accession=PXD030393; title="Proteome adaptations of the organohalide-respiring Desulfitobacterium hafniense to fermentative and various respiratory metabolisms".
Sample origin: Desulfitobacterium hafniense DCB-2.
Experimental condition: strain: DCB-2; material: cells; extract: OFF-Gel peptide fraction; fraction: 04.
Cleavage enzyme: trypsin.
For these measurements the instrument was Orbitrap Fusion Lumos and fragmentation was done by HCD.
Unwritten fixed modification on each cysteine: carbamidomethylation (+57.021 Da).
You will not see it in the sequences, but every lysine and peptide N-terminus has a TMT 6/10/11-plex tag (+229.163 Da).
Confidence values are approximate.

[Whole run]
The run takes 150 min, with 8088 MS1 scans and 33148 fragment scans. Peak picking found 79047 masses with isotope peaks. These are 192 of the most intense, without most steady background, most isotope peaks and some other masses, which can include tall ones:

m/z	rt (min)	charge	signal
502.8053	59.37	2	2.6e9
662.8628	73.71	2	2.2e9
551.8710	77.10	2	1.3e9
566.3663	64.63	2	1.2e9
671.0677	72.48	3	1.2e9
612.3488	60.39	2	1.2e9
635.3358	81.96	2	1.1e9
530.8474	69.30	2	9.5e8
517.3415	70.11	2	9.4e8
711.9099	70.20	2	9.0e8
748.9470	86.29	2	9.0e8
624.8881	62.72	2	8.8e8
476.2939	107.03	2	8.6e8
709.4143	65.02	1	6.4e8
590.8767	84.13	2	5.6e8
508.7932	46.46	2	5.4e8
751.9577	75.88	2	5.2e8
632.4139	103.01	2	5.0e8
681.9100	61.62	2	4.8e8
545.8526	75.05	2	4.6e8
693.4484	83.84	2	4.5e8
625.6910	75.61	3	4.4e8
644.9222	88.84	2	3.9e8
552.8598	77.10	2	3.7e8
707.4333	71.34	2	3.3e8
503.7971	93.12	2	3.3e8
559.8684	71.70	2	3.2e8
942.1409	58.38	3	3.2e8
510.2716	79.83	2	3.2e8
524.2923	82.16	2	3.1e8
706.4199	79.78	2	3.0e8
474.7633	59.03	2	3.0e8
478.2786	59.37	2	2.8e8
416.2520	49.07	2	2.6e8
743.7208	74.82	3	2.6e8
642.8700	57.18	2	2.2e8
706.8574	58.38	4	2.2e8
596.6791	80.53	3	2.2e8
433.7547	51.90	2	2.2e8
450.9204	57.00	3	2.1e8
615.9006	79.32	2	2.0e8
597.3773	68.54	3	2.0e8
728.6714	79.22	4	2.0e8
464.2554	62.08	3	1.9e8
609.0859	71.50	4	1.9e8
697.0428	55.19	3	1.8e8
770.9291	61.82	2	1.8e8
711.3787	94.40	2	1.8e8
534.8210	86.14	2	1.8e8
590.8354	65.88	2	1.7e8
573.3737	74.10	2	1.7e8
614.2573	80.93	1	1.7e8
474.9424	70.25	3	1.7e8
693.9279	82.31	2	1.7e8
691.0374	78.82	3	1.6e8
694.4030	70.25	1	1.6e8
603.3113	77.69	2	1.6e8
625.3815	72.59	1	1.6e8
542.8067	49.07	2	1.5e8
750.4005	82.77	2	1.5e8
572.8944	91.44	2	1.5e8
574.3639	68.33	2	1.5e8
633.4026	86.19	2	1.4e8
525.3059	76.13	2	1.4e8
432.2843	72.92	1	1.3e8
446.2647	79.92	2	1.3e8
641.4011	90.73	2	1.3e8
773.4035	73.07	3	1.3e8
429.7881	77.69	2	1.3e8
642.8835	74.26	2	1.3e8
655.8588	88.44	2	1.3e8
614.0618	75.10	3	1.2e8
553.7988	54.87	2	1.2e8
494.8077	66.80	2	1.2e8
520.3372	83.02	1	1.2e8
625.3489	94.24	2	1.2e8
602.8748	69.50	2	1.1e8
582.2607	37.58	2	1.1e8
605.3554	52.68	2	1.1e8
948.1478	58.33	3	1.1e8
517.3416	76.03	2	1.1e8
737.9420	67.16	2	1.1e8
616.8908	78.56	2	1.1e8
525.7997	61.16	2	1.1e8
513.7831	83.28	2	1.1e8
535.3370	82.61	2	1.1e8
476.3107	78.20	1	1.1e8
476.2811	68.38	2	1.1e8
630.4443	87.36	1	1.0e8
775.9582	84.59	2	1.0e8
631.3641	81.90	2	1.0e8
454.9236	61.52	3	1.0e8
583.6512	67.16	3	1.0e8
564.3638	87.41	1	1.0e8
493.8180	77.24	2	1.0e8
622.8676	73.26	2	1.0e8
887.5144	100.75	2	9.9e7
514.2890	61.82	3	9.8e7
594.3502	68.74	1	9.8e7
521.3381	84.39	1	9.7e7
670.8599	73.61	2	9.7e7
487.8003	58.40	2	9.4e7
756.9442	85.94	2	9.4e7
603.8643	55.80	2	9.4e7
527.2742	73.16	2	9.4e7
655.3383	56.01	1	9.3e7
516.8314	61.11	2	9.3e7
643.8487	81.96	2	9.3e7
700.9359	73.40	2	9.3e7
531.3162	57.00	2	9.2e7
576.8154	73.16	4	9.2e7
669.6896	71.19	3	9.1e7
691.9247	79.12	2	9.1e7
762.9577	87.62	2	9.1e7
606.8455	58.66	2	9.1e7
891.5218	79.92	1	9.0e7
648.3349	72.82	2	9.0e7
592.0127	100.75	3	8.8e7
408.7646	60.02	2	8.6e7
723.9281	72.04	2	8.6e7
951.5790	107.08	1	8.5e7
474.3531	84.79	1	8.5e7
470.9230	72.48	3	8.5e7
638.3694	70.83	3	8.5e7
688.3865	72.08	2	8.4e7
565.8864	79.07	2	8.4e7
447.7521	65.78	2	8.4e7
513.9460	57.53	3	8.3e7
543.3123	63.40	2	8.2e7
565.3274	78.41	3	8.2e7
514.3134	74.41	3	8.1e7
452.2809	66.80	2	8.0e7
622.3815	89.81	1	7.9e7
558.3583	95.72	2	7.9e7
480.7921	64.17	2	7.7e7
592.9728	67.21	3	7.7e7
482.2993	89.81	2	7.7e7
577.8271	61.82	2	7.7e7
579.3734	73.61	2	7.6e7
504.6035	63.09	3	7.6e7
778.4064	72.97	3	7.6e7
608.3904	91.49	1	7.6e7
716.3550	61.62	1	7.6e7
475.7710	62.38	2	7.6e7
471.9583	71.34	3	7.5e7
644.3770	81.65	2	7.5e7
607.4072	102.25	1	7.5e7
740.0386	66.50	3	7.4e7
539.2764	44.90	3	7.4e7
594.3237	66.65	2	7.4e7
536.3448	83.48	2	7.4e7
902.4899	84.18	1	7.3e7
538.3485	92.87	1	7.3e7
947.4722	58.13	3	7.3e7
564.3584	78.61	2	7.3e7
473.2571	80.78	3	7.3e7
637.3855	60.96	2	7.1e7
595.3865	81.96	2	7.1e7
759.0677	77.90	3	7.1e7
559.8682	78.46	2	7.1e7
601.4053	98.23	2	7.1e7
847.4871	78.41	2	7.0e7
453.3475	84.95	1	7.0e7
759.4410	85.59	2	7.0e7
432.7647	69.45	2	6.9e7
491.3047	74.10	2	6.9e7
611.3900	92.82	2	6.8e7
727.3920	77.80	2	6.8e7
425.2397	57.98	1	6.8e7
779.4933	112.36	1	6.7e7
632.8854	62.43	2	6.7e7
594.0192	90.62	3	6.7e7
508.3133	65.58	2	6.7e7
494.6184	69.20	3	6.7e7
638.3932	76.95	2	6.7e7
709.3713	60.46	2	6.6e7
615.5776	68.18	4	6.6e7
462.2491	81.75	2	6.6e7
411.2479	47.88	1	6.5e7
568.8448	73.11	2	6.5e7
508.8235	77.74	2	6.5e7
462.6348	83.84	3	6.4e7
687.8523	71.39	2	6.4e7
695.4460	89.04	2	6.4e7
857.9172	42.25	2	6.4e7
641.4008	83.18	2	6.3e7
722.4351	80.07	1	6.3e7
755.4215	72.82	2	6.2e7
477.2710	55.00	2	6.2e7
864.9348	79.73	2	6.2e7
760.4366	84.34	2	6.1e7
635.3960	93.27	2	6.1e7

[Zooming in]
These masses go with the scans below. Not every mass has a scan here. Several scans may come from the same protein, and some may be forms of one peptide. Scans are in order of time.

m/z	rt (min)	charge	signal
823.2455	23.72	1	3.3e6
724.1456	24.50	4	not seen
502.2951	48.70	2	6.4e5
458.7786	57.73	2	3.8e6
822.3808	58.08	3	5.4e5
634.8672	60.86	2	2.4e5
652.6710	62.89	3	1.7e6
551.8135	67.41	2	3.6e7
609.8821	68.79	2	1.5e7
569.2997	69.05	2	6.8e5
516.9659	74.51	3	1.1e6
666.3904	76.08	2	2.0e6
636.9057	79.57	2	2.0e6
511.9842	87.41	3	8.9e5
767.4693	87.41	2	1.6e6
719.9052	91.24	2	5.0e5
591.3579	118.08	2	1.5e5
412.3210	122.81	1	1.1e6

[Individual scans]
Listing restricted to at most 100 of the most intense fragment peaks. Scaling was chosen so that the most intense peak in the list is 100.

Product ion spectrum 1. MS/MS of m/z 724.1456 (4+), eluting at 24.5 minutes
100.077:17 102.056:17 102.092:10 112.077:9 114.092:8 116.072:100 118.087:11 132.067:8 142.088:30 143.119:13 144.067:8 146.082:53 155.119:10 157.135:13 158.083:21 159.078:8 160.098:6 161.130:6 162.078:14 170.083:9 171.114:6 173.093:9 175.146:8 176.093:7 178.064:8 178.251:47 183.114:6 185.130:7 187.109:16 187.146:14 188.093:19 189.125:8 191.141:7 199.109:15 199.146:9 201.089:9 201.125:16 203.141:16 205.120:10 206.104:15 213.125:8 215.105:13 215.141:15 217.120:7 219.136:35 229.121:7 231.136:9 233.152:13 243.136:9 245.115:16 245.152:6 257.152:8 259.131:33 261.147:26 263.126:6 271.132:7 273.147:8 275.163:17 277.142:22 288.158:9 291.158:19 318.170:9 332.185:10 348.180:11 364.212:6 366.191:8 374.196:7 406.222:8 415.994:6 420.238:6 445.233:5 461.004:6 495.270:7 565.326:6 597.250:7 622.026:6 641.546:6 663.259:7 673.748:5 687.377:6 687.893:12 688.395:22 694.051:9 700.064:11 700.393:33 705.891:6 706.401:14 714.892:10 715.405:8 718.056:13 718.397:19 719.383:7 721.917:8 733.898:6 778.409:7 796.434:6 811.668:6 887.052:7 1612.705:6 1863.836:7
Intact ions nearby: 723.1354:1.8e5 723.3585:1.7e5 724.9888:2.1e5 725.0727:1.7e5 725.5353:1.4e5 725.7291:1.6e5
Labelled peaks: none
Call: no confident match

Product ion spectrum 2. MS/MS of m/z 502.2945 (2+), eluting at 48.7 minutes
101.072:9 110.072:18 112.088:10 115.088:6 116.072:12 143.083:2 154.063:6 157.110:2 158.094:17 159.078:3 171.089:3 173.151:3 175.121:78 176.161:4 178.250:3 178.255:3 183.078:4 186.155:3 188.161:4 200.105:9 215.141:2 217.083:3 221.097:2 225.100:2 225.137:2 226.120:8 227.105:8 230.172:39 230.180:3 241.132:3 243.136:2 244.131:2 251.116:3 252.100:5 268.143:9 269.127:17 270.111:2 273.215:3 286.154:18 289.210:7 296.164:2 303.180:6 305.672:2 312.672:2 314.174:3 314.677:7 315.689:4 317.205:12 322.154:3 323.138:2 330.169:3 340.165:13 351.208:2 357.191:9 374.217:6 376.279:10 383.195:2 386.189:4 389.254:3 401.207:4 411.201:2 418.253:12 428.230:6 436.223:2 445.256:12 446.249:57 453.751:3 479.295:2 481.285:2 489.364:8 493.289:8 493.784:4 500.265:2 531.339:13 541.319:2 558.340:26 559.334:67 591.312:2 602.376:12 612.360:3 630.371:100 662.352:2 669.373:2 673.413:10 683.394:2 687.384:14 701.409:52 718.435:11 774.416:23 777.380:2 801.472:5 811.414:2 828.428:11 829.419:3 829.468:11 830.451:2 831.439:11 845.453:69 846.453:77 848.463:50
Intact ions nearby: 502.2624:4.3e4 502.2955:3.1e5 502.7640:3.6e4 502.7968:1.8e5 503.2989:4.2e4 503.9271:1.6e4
Labelled peaks: 175.121 y1, 303.180 y2, 374.217 y3, 445.256 y4, 558.340 y5, 687.384 y6, 317.205 b1, 446.249 b2, 559.334 b3, 630.371 b4, 701.409 b5, 829.468 b6, 157.110 y1-H2O, 158.094 y1-NH3, 286.154 y2-NH3, 357.191 y3-NH3, 669.373 y6-H2O, 541.319 b3-H2O, 612.360 b4-H2O, 683.394 b5-H2O, 289.210 a1, 418.253 a2, 531.339 a3, 602.376 a4, 673.413 a5, 801.472 a6, 493.289 precursor-H2O++, 493.784 precursor-NH3++, 115.088 internal AA-CO, 143.083 internal AA, 200.105 internal AQ, 215.141 internal EL-CO, 243.136 internal EL, 296.164 internal ELA-H2O, 314.174 internal ELA, 101.072 imm(Q), 112.088 imm(R-NH3), 230.172 cleaved tag
Call: SELAAQR (prob. 0.99)

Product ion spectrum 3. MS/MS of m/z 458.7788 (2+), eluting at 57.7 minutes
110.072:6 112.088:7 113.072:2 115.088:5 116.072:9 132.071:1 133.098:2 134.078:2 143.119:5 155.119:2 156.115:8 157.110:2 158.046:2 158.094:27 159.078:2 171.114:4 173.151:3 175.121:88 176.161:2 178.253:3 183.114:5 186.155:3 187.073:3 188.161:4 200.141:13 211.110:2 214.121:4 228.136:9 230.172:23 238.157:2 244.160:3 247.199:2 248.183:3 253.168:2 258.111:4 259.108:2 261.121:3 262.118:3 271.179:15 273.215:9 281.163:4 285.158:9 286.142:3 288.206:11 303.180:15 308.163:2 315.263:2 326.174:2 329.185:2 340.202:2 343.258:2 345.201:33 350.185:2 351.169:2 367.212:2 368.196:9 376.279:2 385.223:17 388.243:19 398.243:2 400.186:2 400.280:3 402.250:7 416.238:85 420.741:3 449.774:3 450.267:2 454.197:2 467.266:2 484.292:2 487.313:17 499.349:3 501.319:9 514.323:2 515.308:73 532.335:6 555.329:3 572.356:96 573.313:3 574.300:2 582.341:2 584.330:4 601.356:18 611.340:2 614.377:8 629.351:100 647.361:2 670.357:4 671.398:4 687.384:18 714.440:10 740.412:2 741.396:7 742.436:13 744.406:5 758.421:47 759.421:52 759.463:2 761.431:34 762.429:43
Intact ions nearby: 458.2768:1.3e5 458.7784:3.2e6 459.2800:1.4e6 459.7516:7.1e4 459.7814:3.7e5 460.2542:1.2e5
Labelled peaks: 175.121 y1, 303.180 y3, 574.300 y6, 343.258 b1, 400.280 b2, 499.349 b3, 614.377 b4, 671.398 b5, 742.436 b6, 157.110 y1-H2O, 158.094 y1-NH3, 315.263 a1, 714.440 a6, 449.774 precursor-H2O++, 450.267 precursor-NH3++, 112.088 imm(R-NH3), 230.172 cleaved tag
Call: IGVDGAR (prob. 0.95)

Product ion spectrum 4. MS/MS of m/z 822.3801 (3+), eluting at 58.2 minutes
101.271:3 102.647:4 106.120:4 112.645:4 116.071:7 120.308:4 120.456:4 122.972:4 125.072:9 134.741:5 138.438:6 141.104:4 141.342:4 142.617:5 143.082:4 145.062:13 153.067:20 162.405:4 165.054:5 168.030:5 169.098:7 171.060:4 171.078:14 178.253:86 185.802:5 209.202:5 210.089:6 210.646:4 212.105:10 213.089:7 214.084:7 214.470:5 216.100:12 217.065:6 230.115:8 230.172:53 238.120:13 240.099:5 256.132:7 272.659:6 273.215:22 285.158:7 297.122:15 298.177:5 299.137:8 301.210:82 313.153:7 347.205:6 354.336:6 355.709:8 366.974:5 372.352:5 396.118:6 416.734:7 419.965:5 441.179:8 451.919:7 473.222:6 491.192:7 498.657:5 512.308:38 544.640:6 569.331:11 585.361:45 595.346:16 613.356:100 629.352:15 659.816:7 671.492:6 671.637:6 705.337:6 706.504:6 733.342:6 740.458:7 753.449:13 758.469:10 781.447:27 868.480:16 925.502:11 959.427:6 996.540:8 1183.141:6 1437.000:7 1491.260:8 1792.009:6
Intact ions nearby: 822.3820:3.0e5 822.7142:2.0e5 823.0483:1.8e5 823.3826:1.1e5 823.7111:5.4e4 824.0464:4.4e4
Labelled peaks: none
Call: no reliable match

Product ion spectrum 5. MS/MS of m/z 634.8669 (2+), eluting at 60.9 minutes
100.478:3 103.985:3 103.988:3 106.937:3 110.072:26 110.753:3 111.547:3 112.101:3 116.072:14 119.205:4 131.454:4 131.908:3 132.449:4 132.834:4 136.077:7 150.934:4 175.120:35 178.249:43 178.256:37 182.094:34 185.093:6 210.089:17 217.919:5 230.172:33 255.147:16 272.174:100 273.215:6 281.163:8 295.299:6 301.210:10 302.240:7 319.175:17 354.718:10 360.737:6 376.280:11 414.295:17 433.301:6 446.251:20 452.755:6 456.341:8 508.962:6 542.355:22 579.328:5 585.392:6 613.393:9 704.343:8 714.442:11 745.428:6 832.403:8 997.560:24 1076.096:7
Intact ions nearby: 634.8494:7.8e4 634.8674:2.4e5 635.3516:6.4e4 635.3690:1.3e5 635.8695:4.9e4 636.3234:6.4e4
Labelled peaks: 175.120 y1, 272.174 y2, 301.210 b1, 414.295 b2, 542.355 b3, 613.393 b4, 714.442 b5, 997.560 b8, 255.147 y2-NH3, 273.215 a1, 230.172 cleaved tag
Call: ALQATPADPR (prob. 0.99)

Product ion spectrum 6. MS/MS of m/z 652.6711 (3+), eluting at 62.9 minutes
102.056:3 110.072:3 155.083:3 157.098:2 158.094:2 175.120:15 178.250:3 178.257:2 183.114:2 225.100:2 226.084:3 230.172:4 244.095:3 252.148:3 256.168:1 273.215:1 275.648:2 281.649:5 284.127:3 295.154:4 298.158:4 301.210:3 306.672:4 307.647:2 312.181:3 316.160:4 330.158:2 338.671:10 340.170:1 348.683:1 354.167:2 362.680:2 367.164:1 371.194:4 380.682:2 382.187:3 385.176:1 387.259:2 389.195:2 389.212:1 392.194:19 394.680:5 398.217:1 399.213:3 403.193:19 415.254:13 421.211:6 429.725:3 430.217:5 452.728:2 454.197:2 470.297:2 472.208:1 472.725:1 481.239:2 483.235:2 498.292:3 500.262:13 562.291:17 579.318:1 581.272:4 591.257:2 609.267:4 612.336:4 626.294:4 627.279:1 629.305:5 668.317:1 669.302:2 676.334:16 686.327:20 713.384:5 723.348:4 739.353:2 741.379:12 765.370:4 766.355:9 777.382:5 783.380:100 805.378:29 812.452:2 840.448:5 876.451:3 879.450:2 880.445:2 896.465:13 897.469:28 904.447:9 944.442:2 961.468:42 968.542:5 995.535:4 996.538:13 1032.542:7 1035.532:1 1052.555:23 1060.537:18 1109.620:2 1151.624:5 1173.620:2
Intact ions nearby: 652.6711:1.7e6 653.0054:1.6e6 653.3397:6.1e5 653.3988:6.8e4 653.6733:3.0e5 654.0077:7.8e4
Labelled peaks: 175.120 y1, 312.181 y2, 399.213 y3, 500.262 y4, 629.305 y5, 686.327 y6, 783.380 y7, 392.194 y7++, 896.465 y8, 995.535 y9, 1052.555 y10, 1151.624 y11, 301.210 b1, 415.254 b2, 562.291 b3, 676.334 b4, 805.378 b5, 904.447 b6, 961.468 b7, 1060.537 b8, 1173.620 b9, 158.094 y1-NH3, 295.154 y2-NH3, 382.187 y3-NH3, 483.235 y4-NH3, 668.317 y6-H2O, 669.302 y6-NH3, 765.370 y7-H2O, 766.355 y7-NH3, 1035.532 y10-NH3, 498.292 b3-CH4SO, 612.336 b4-CH4SO, 741.379 b5-CH4SO, 840.448 b6-CH4SO, 897.469 b7-CH4SO, 944.442 b7-NH3, 996.538 b8-CH4SO, 1109.620 b9-CH4SO, 273.215 a1, 387.259 a2, 777.382 a5, 876.451 a6, 1032.542 a8, 155.083 internal PG, 157.098 internal VG, 225.100 internal SH, 226.084 internal NE-H2O, 244.095 internal NE, 256.168 internal VGV, 284.127 internal PGE, 385.176 internal PGET, 472.208 internal PGETS, 609.267 internal PGETSH, 102.056 imm(E), 110.072 imm(H), 230.172 cleaved tag
Call: ANM[Oxidation]NEVGVIPGETSHR (prob. 0.99)

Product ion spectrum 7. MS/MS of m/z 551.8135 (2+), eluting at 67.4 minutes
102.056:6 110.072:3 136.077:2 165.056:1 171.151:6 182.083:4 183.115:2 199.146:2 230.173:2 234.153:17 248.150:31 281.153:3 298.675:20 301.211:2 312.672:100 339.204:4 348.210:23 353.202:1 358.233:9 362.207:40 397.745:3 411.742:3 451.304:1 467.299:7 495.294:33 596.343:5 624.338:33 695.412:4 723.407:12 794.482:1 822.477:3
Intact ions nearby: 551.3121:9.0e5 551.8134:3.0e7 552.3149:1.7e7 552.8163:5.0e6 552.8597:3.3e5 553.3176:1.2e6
Labelled peaks: 182.083 y1, 281.153 y2, 301.211 b1, 358.233 b2, 495.294 b3, 624.338 b4, 312.672 b4++, 723.407 b5, 362.207 b5++, 822.477 b6, 411.742 b6++, 353.202 b5-H2O++, 467.299 a3, 596.343 a4, 695.412 a5, 794.482 a6, 171.151 internal VV-CO, 199.146 internal VV, 102.056 imm(E), 110.072 imm(H), 136.077 imm(Y), 230.173 cleaved tag
Call: AGHEVVVY (prob. 0.99)

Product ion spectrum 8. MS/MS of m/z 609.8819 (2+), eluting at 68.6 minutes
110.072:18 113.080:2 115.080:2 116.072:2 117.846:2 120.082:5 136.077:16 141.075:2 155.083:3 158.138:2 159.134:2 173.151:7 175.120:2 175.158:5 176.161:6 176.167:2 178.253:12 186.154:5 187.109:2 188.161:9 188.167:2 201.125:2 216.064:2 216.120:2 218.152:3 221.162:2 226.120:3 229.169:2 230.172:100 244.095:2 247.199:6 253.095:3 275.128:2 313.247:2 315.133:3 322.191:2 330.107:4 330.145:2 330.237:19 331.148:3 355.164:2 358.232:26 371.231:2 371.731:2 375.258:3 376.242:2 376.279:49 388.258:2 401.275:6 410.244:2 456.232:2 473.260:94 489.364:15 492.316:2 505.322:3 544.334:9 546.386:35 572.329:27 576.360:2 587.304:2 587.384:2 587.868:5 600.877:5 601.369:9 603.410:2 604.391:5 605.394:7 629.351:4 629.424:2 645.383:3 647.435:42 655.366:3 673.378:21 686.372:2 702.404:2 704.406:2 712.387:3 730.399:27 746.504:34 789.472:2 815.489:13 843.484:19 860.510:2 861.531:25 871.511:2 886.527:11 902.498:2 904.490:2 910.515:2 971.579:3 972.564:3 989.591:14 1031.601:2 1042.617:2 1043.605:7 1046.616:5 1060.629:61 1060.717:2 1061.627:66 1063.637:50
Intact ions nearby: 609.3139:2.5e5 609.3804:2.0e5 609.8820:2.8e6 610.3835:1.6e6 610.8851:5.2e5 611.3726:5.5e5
Labelled peaks: 376.279 y1, 489.364 y2, 546.386 y3, 647.435 y4, 746.504 y5, 861.531 y6, 358.232 b1, 473.260 b2, 572.329 b3, 673.378 b4, 730.399 b5, 843.484 b6, 629.424 y4-H2O, 456.232 b2-NH3, 655.366 b4-H2O, 712.387 b5-H2O, 330.237 a1, 544.334 a3, 645.383 a4, 702.404 a5, 815.489 a6, 600.877 precursor-H2O++, 601.369 precursor-NH3++, 201.125 internal VT, 371.231 internal VTGL, 230.172 cleaved tag
Call: QDVTGLK (prob. 0.50); alternatively QDVTGIK (prob. 0.50)

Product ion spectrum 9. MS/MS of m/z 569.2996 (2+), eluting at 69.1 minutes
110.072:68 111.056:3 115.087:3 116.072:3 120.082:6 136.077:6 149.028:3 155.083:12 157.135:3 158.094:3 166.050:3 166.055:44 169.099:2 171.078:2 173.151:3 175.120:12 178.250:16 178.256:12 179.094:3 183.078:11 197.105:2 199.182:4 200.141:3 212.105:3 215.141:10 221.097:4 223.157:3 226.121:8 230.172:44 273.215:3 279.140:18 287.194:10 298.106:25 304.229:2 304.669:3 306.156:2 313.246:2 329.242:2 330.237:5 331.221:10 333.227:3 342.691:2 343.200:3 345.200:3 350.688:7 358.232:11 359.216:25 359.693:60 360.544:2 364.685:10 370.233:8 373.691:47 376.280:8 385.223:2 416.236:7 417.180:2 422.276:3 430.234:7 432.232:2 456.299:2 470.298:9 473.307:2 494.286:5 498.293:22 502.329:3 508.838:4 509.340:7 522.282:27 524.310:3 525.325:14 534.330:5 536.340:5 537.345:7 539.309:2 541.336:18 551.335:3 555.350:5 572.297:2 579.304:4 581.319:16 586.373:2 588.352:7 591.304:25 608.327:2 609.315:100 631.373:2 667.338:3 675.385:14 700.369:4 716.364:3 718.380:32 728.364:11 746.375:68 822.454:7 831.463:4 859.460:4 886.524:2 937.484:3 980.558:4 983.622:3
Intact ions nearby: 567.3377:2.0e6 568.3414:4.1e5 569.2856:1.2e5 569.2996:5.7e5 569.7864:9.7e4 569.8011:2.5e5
Labelled peaks: 166.055 y1, 279.140 y2, 359.216 b1, 522.282 b2, 609.315 b3, 746.375 b4, 373.691 b4++, 859.460 b5, 430.234 b5++, 215.141 y2-CH4SO, 591.304 b3-H2O, 728.364 b4-H2O, 364.685 b4-H2O++, 331.221 a1, 494.286 a2, 581.319 a3, 718.380 a4, 831.463 a5, 110.072 imm(H), 136.077 imm(Y), 230.172 cleaved tag
Call: EYSHIIM[Oxidation] (prob. 0.98)

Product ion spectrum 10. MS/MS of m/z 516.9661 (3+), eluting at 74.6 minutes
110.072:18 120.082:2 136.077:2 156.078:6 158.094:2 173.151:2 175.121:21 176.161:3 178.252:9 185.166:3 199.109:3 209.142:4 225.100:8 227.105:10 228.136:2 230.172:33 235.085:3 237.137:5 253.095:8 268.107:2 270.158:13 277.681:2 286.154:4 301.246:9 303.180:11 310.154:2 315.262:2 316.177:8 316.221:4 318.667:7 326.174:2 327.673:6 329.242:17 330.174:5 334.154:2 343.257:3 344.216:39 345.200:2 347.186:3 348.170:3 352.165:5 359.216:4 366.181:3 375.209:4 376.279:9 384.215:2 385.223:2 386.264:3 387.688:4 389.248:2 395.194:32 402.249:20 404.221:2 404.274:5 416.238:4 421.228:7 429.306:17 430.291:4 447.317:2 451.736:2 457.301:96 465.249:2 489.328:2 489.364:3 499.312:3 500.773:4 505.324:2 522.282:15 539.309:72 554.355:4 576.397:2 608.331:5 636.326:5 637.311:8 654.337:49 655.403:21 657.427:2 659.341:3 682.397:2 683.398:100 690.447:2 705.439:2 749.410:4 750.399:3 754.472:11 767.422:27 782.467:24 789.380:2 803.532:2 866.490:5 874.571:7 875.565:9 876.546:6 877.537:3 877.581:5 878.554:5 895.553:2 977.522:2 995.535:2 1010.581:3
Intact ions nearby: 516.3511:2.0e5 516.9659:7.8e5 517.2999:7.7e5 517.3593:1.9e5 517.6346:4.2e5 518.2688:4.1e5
Labelled peaks: 175.121 y1, 303.180 y2, 402.249 y3, 539.309 y4, 270.158 y4++, 654.337 y5, 327.673 y5++, 767.422 y6, 384.215 y6++, 866.490 y7, 995.535 y8, 344.216 b1, 457.301 b2, 554.355 b3, 683.398 b4, 782.467 b5, 895.553 b6, 1010.581 b7, 158.094 y1-NH3, 286.154 y2-NH3, 385.223 y3-NH3, 522.282 y4-NH3, 637.311 y5-NH3, 750.399 y6-NH3, 977.522 y8-H2O, 877.537 b6-H2O, 316.221 a1, 429.306 a2, 655.403 a4, 754.472 a5, 199.109 internal PE-CO, 209.142 internal HV-CO, 225.100 internal N[Deamidated]H-CO, 227.105 internal PE, 228.136 internal VQ, 237.137 internal HV, 253.095 internal N[Deamidated]H, 326.174 internal PEV, 352.165 internal N[Deamidated]HV, 366.181 internal LN[Deamidated]H, 465.249 internal VLN[Deamidated]H, 110.072 imm(H), 230.172 cleaved tag
Call: NLPEVLN[Deamidated]HVQR (prob. 0.99)

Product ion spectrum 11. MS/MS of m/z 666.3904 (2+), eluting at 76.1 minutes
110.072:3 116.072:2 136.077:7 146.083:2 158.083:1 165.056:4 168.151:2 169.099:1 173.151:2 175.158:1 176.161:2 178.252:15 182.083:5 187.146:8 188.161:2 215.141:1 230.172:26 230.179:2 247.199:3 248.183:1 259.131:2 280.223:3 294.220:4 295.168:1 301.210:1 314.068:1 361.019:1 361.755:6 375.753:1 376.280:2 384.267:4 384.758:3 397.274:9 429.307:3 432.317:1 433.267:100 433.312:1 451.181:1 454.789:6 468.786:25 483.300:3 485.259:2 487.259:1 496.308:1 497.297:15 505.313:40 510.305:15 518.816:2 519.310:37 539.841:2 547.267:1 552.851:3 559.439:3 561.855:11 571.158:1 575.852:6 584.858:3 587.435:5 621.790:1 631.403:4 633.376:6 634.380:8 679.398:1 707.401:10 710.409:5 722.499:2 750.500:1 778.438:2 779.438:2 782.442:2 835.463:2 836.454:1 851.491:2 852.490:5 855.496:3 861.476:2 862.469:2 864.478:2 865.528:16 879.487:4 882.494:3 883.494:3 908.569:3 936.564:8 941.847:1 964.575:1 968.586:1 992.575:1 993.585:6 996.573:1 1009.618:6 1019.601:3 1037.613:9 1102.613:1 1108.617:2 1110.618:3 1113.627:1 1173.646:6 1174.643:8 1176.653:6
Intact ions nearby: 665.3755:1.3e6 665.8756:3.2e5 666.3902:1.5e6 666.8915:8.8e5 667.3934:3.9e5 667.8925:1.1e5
Labelled peaks: 182.083 y1, 295.168 y2, 587.435 b1, 750.500 b2, 865.528 b3, 936.564 b4, 468.786 b4++, 1037.613 b5, 519.310 b5++, 575.852 b6++, 1019.601 b5-H2O, 510.305 b5-H2O++, 559.439 a1, 722.499 a2, 908.569 a4, 1009.618 a5, 136.077 imm(Y), 230.172 cleaved tag
Call: KYDATIY (prob. 0.98)

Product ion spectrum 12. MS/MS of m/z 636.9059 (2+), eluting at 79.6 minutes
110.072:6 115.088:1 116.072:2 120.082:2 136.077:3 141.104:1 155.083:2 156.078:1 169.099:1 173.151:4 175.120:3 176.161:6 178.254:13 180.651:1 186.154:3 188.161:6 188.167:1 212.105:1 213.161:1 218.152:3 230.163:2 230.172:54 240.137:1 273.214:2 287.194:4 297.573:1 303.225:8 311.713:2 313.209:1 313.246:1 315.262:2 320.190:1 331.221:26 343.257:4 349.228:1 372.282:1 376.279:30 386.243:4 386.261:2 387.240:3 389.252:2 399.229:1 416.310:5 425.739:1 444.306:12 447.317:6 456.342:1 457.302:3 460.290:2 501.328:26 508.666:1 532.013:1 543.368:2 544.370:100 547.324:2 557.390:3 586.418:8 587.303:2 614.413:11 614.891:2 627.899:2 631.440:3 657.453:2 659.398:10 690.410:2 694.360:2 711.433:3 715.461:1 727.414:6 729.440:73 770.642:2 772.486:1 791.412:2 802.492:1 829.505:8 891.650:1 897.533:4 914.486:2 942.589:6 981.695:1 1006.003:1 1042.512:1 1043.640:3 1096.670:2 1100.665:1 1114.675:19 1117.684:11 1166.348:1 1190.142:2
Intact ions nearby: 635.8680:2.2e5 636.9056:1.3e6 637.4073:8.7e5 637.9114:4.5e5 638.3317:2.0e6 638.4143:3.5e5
Labelled peaks: 376.279 y1, 447.317 y2, 544.370 y3, 659.398 y4, 772.486 y5, 829.505 y6, 942.589 y7, 331.221 b1, 444.306 b2, 501.328 b3, 614.413 b4, 729.440 b5, 897.533 b7, 711.433 b5-H2O, 303.225 a1, 416.310 a2, 586.418 a4, 627.899 precursor-H2O++, 141.104 internal PA-CO, 169.099 internal PA, 399.229 internal LGID, 230.172 cleaved tag
Call: TLGIDPAK (prob. 0.99)

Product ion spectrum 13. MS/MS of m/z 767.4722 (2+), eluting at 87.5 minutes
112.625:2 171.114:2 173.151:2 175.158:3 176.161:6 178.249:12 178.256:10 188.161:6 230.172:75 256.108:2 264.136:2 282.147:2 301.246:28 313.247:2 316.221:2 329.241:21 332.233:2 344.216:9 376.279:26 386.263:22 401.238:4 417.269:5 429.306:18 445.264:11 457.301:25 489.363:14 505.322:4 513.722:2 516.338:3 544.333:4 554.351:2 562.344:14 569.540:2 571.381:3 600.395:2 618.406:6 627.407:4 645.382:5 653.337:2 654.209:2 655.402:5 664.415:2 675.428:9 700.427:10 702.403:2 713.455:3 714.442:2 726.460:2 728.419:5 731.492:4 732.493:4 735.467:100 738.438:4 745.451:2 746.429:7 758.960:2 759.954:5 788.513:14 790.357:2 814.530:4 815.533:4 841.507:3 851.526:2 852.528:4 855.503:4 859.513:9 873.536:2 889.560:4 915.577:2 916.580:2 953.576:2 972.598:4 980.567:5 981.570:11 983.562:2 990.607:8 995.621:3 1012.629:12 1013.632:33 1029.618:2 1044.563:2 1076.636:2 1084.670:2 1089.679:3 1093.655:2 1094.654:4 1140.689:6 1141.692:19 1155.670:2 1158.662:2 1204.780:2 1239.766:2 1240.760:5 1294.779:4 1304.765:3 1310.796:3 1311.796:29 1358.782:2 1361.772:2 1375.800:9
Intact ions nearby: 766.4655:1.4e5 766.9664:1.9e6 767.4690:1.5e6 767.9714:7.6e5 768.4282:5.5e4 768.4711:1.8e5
Labelled peaks: 376.279 y1, 505.322 y2, 562.344 y3, 675.428 y4, 788.513 y5, 889.560 y6, 990.607 y7, 1089.679 y8, 344.216 b1, 445.264 b2, 544.333 b3, 645.382 b4, 746.429 b5, 859.513 b6, 972.598 b7, 1029.618 b8, 1158.662 b9, 728.419 b5-H2O, 841.507 b6-H2O, 316.221 a1, 417.269 a2, 516.338 a3, 758.960 precursor-NH3++, 230.172 cleaved tag
Call: NTVTTLIGEK (prob. 0.99)
Further peaks fit a co-eluting peptide: VGAPTM[Oxidation]LELK (2+, m/z 766.97): 386.263 b2, 457.301 b3, 489.363 y2, 554.351 b4, 618.406 y3, 655.402 b5, 731.492 y4, 1044.563 b8, 1076.636 y7

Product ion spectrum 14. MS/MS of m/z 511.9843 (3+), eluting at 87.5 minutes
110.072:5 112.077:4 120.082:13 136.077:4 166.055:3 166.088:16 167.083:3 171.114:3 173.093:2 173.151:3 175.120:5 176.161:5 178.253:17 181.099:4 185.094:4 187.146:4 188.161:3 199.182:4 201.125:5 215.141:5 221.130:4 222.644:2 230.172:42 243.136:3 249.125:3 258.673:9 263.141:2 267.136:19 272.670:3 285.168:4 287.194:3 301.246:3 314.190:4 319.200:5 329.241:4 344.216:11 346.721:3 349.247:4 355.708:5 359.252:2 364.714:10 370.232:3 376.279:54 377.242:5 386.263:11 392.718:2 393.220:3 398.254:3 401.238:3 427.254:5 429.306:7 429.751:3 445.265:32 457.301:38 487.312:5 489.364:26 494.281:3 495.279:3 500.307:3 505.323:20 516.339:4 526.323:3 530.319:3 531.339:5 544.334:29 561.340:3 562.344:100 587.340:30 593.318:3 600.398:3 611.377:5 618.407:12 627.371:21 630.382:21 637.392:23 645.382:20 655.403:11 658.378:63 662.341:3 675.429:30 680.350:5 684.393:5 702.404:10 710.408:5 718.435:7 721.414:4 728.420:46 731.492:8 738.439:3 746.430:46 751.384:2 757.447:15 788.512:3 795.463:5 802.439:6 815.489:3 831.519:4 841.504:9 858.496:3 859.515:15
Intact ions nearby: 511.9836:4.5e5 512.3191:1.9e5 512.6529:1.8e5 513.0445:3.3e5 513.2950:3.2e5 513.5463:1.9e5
The same neutral mass as scan 13, at another charge and at about the same time. The peaks in common include that scan's b4, b5, b6, y1, y2, y3, y4 and y5.
Labelled peaks: 376.279 y1, 505.323 y2, 562.344 y3, 675.429 y4, 788.512 y5, 344.216 b1, 445.265 b2, 544.334 b3, 645.382 b4, 746.430 b5, 859.515 b6, 359.252 y1-NH3, 487.312 y2-H2O, 272.670 y3-H2O++, 427.254 b2-H2O, 526.323 b3-H2O, 627.371 b4-H2O, 728.420 b5-H2O, 841.504 b6-H2O, 516.339 a3, 718.435 a5, 831.519 a6, 171.114 internal IG, 187.146 internal TL-CO, 201.125 internal TV, 215.141 internal TL, 230.172 cleaved tag
Call: NTVTTLIGEK (prob. 0.99)

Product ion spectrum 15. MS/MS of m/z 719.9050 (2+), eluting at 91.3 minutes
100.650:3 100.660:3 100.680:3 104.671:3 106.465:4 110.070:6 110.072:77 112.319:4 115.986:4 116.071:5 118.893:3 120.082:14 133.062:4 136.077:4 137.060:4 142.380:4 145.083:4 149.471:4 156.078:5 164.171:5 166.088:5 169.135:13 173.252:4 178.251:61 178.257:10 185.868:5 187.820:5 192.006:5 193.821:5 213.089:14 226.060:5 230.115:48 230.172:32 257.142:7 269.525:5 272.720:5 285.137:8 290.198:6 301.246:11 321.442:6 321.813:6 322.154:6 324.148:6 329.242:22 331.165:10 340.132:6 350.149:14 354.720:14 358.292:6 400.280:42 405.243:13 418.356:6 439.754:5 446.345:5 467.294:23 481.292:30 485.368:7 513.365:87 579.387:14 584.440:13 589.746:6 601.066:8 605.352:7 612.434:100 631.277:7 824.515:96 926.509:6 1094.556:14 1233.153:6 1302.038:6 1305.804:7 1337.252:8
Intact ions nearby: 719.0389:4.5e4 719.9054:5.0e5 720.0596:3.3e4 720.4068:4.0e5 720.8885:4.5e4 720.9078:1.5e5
Labelled peaks: 133.062 y1, 230.115 y2, 331.165 y3, 329.242 b1, 400.280 b2, 513.365 b3, 612.434 b4, 824.515 b6, 481.292 b7++, 605.352 b9++, 213.089 y2-NH3, 301.246 a1, 485.368 a3, 584.440 a4, 257.142 internal HF-CO, 285.137 internal HF, 350.149 internal PDH, 110.072 imm(H), 120.082 imm(F), 230.172 cleaved tag
Call: VALVPDHFTPN (prob. 0.99)

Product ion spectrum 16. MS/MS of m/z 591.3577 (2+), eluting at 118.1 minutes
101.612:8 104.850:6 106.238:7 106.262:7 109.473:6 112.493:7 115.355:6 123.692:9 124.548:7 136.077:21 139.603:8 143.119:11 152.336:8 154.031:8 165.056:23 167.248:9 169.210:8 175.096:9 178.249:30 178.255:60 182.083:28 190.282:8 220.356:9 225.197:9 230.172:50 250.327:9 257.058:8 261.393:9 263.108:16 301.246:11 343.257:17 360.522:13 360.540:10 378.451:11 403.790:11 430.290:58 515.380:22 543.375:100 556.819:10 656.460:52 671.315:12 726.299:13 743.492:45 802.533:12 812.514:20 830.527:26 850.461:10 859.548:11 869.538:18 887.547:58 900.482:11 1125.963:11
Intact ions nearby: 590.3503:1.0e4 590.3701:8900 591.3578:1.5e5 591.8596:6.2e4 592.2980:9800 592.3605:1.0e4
Labelled peaks: 182.083 y1, 343.257 b1, 430.290 b2, 543.375 b3, 656.460 b4, 743.492 b5, 830.527 b6, 887.547 b7, 812.514 b6-H2O, 869.538 b7-H2O, 515.380 a3, 802.533 a6, 859.548 a7, 136.077 imm(Y), 230.172 cleaved tag
Call: LSLISSGLY (prob. 0.99)

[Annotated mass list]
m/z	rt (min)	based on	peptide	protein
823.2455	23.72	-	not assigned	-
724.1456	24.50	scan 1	not assigned	-
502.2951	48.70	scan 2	SELAAQR	Flagellar hook-length control protein (B8FTP3)
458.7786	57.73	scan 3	IGVDGAR	leuC
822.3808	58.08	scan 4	not assigned	-
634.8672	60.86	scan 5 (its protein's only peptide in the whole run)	ALQATPADPR	RNA-binding S4 domain protein (B8FT38) (rests on one peptide)
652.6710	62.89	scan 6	ANM[Oxidation]NEVGVIPGETSHR	Iron-sulfur cluster carrier protein (B8G011)
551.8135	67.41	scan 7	AGHEVVVY	2-hydroxy-3-oxopropionate reductase (B8G116)
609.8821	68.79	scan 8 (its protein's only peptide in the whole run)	QDVTGLK (I or L uncertain)	Uncharacterized protein (B8FP11) (rests on one peptide)
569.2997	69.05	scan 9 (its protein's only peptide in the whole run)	EYSHIIM[Oxidation]	Multidrug export protein MepA (B8FW65) (rests on one peptide)
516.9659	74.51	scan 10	NLPEVLN[Deamidated]HVQR	Precorrin-2 C20-methyltransferase (B8G235)
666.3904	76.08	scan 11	KYDATIY	Iron-sulfur cluster carrier protein (B8G011)
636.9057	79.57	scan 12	TLGIDPAK	Acetyl-CoA acetyltransferase (B8FWN4)
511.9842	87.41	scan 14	NTVTTLIGEK	Precorrin-2 C20-methyltransferase (B8G235)
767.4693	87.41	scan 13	NTVTTLIGEK	Precorrin-2 C20-methyltransferase (B8G235)
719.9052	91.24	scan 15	VALVPDHFTPN	leuC
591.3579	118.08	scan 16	LSLISSGLY	Transcriptional regulator, LysR family (B8FXL5)
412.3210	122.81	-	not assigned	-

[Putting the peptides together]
- Scans 3 and 15: 2 peptides of 3-isopropylmalate dehydratase large subunit (leuC, Q24XT4). These scans cover residues 60-70 and 187-193 of its 421 residues.
- Scans 6 and 11: 2 peptides of Iron-sulfur cluster carrier protein (Dhaf_3049, B8G011). These scans cover residues 90-105 and 195-201 of its 281 residues.
- Scans 10, 13 and 14: 2 peptides of Precorrin-2 C20-methyltransferase (Dhaf_1297, B8G235). These scans cover residues 10-19 and 194-204 of its 247 residues.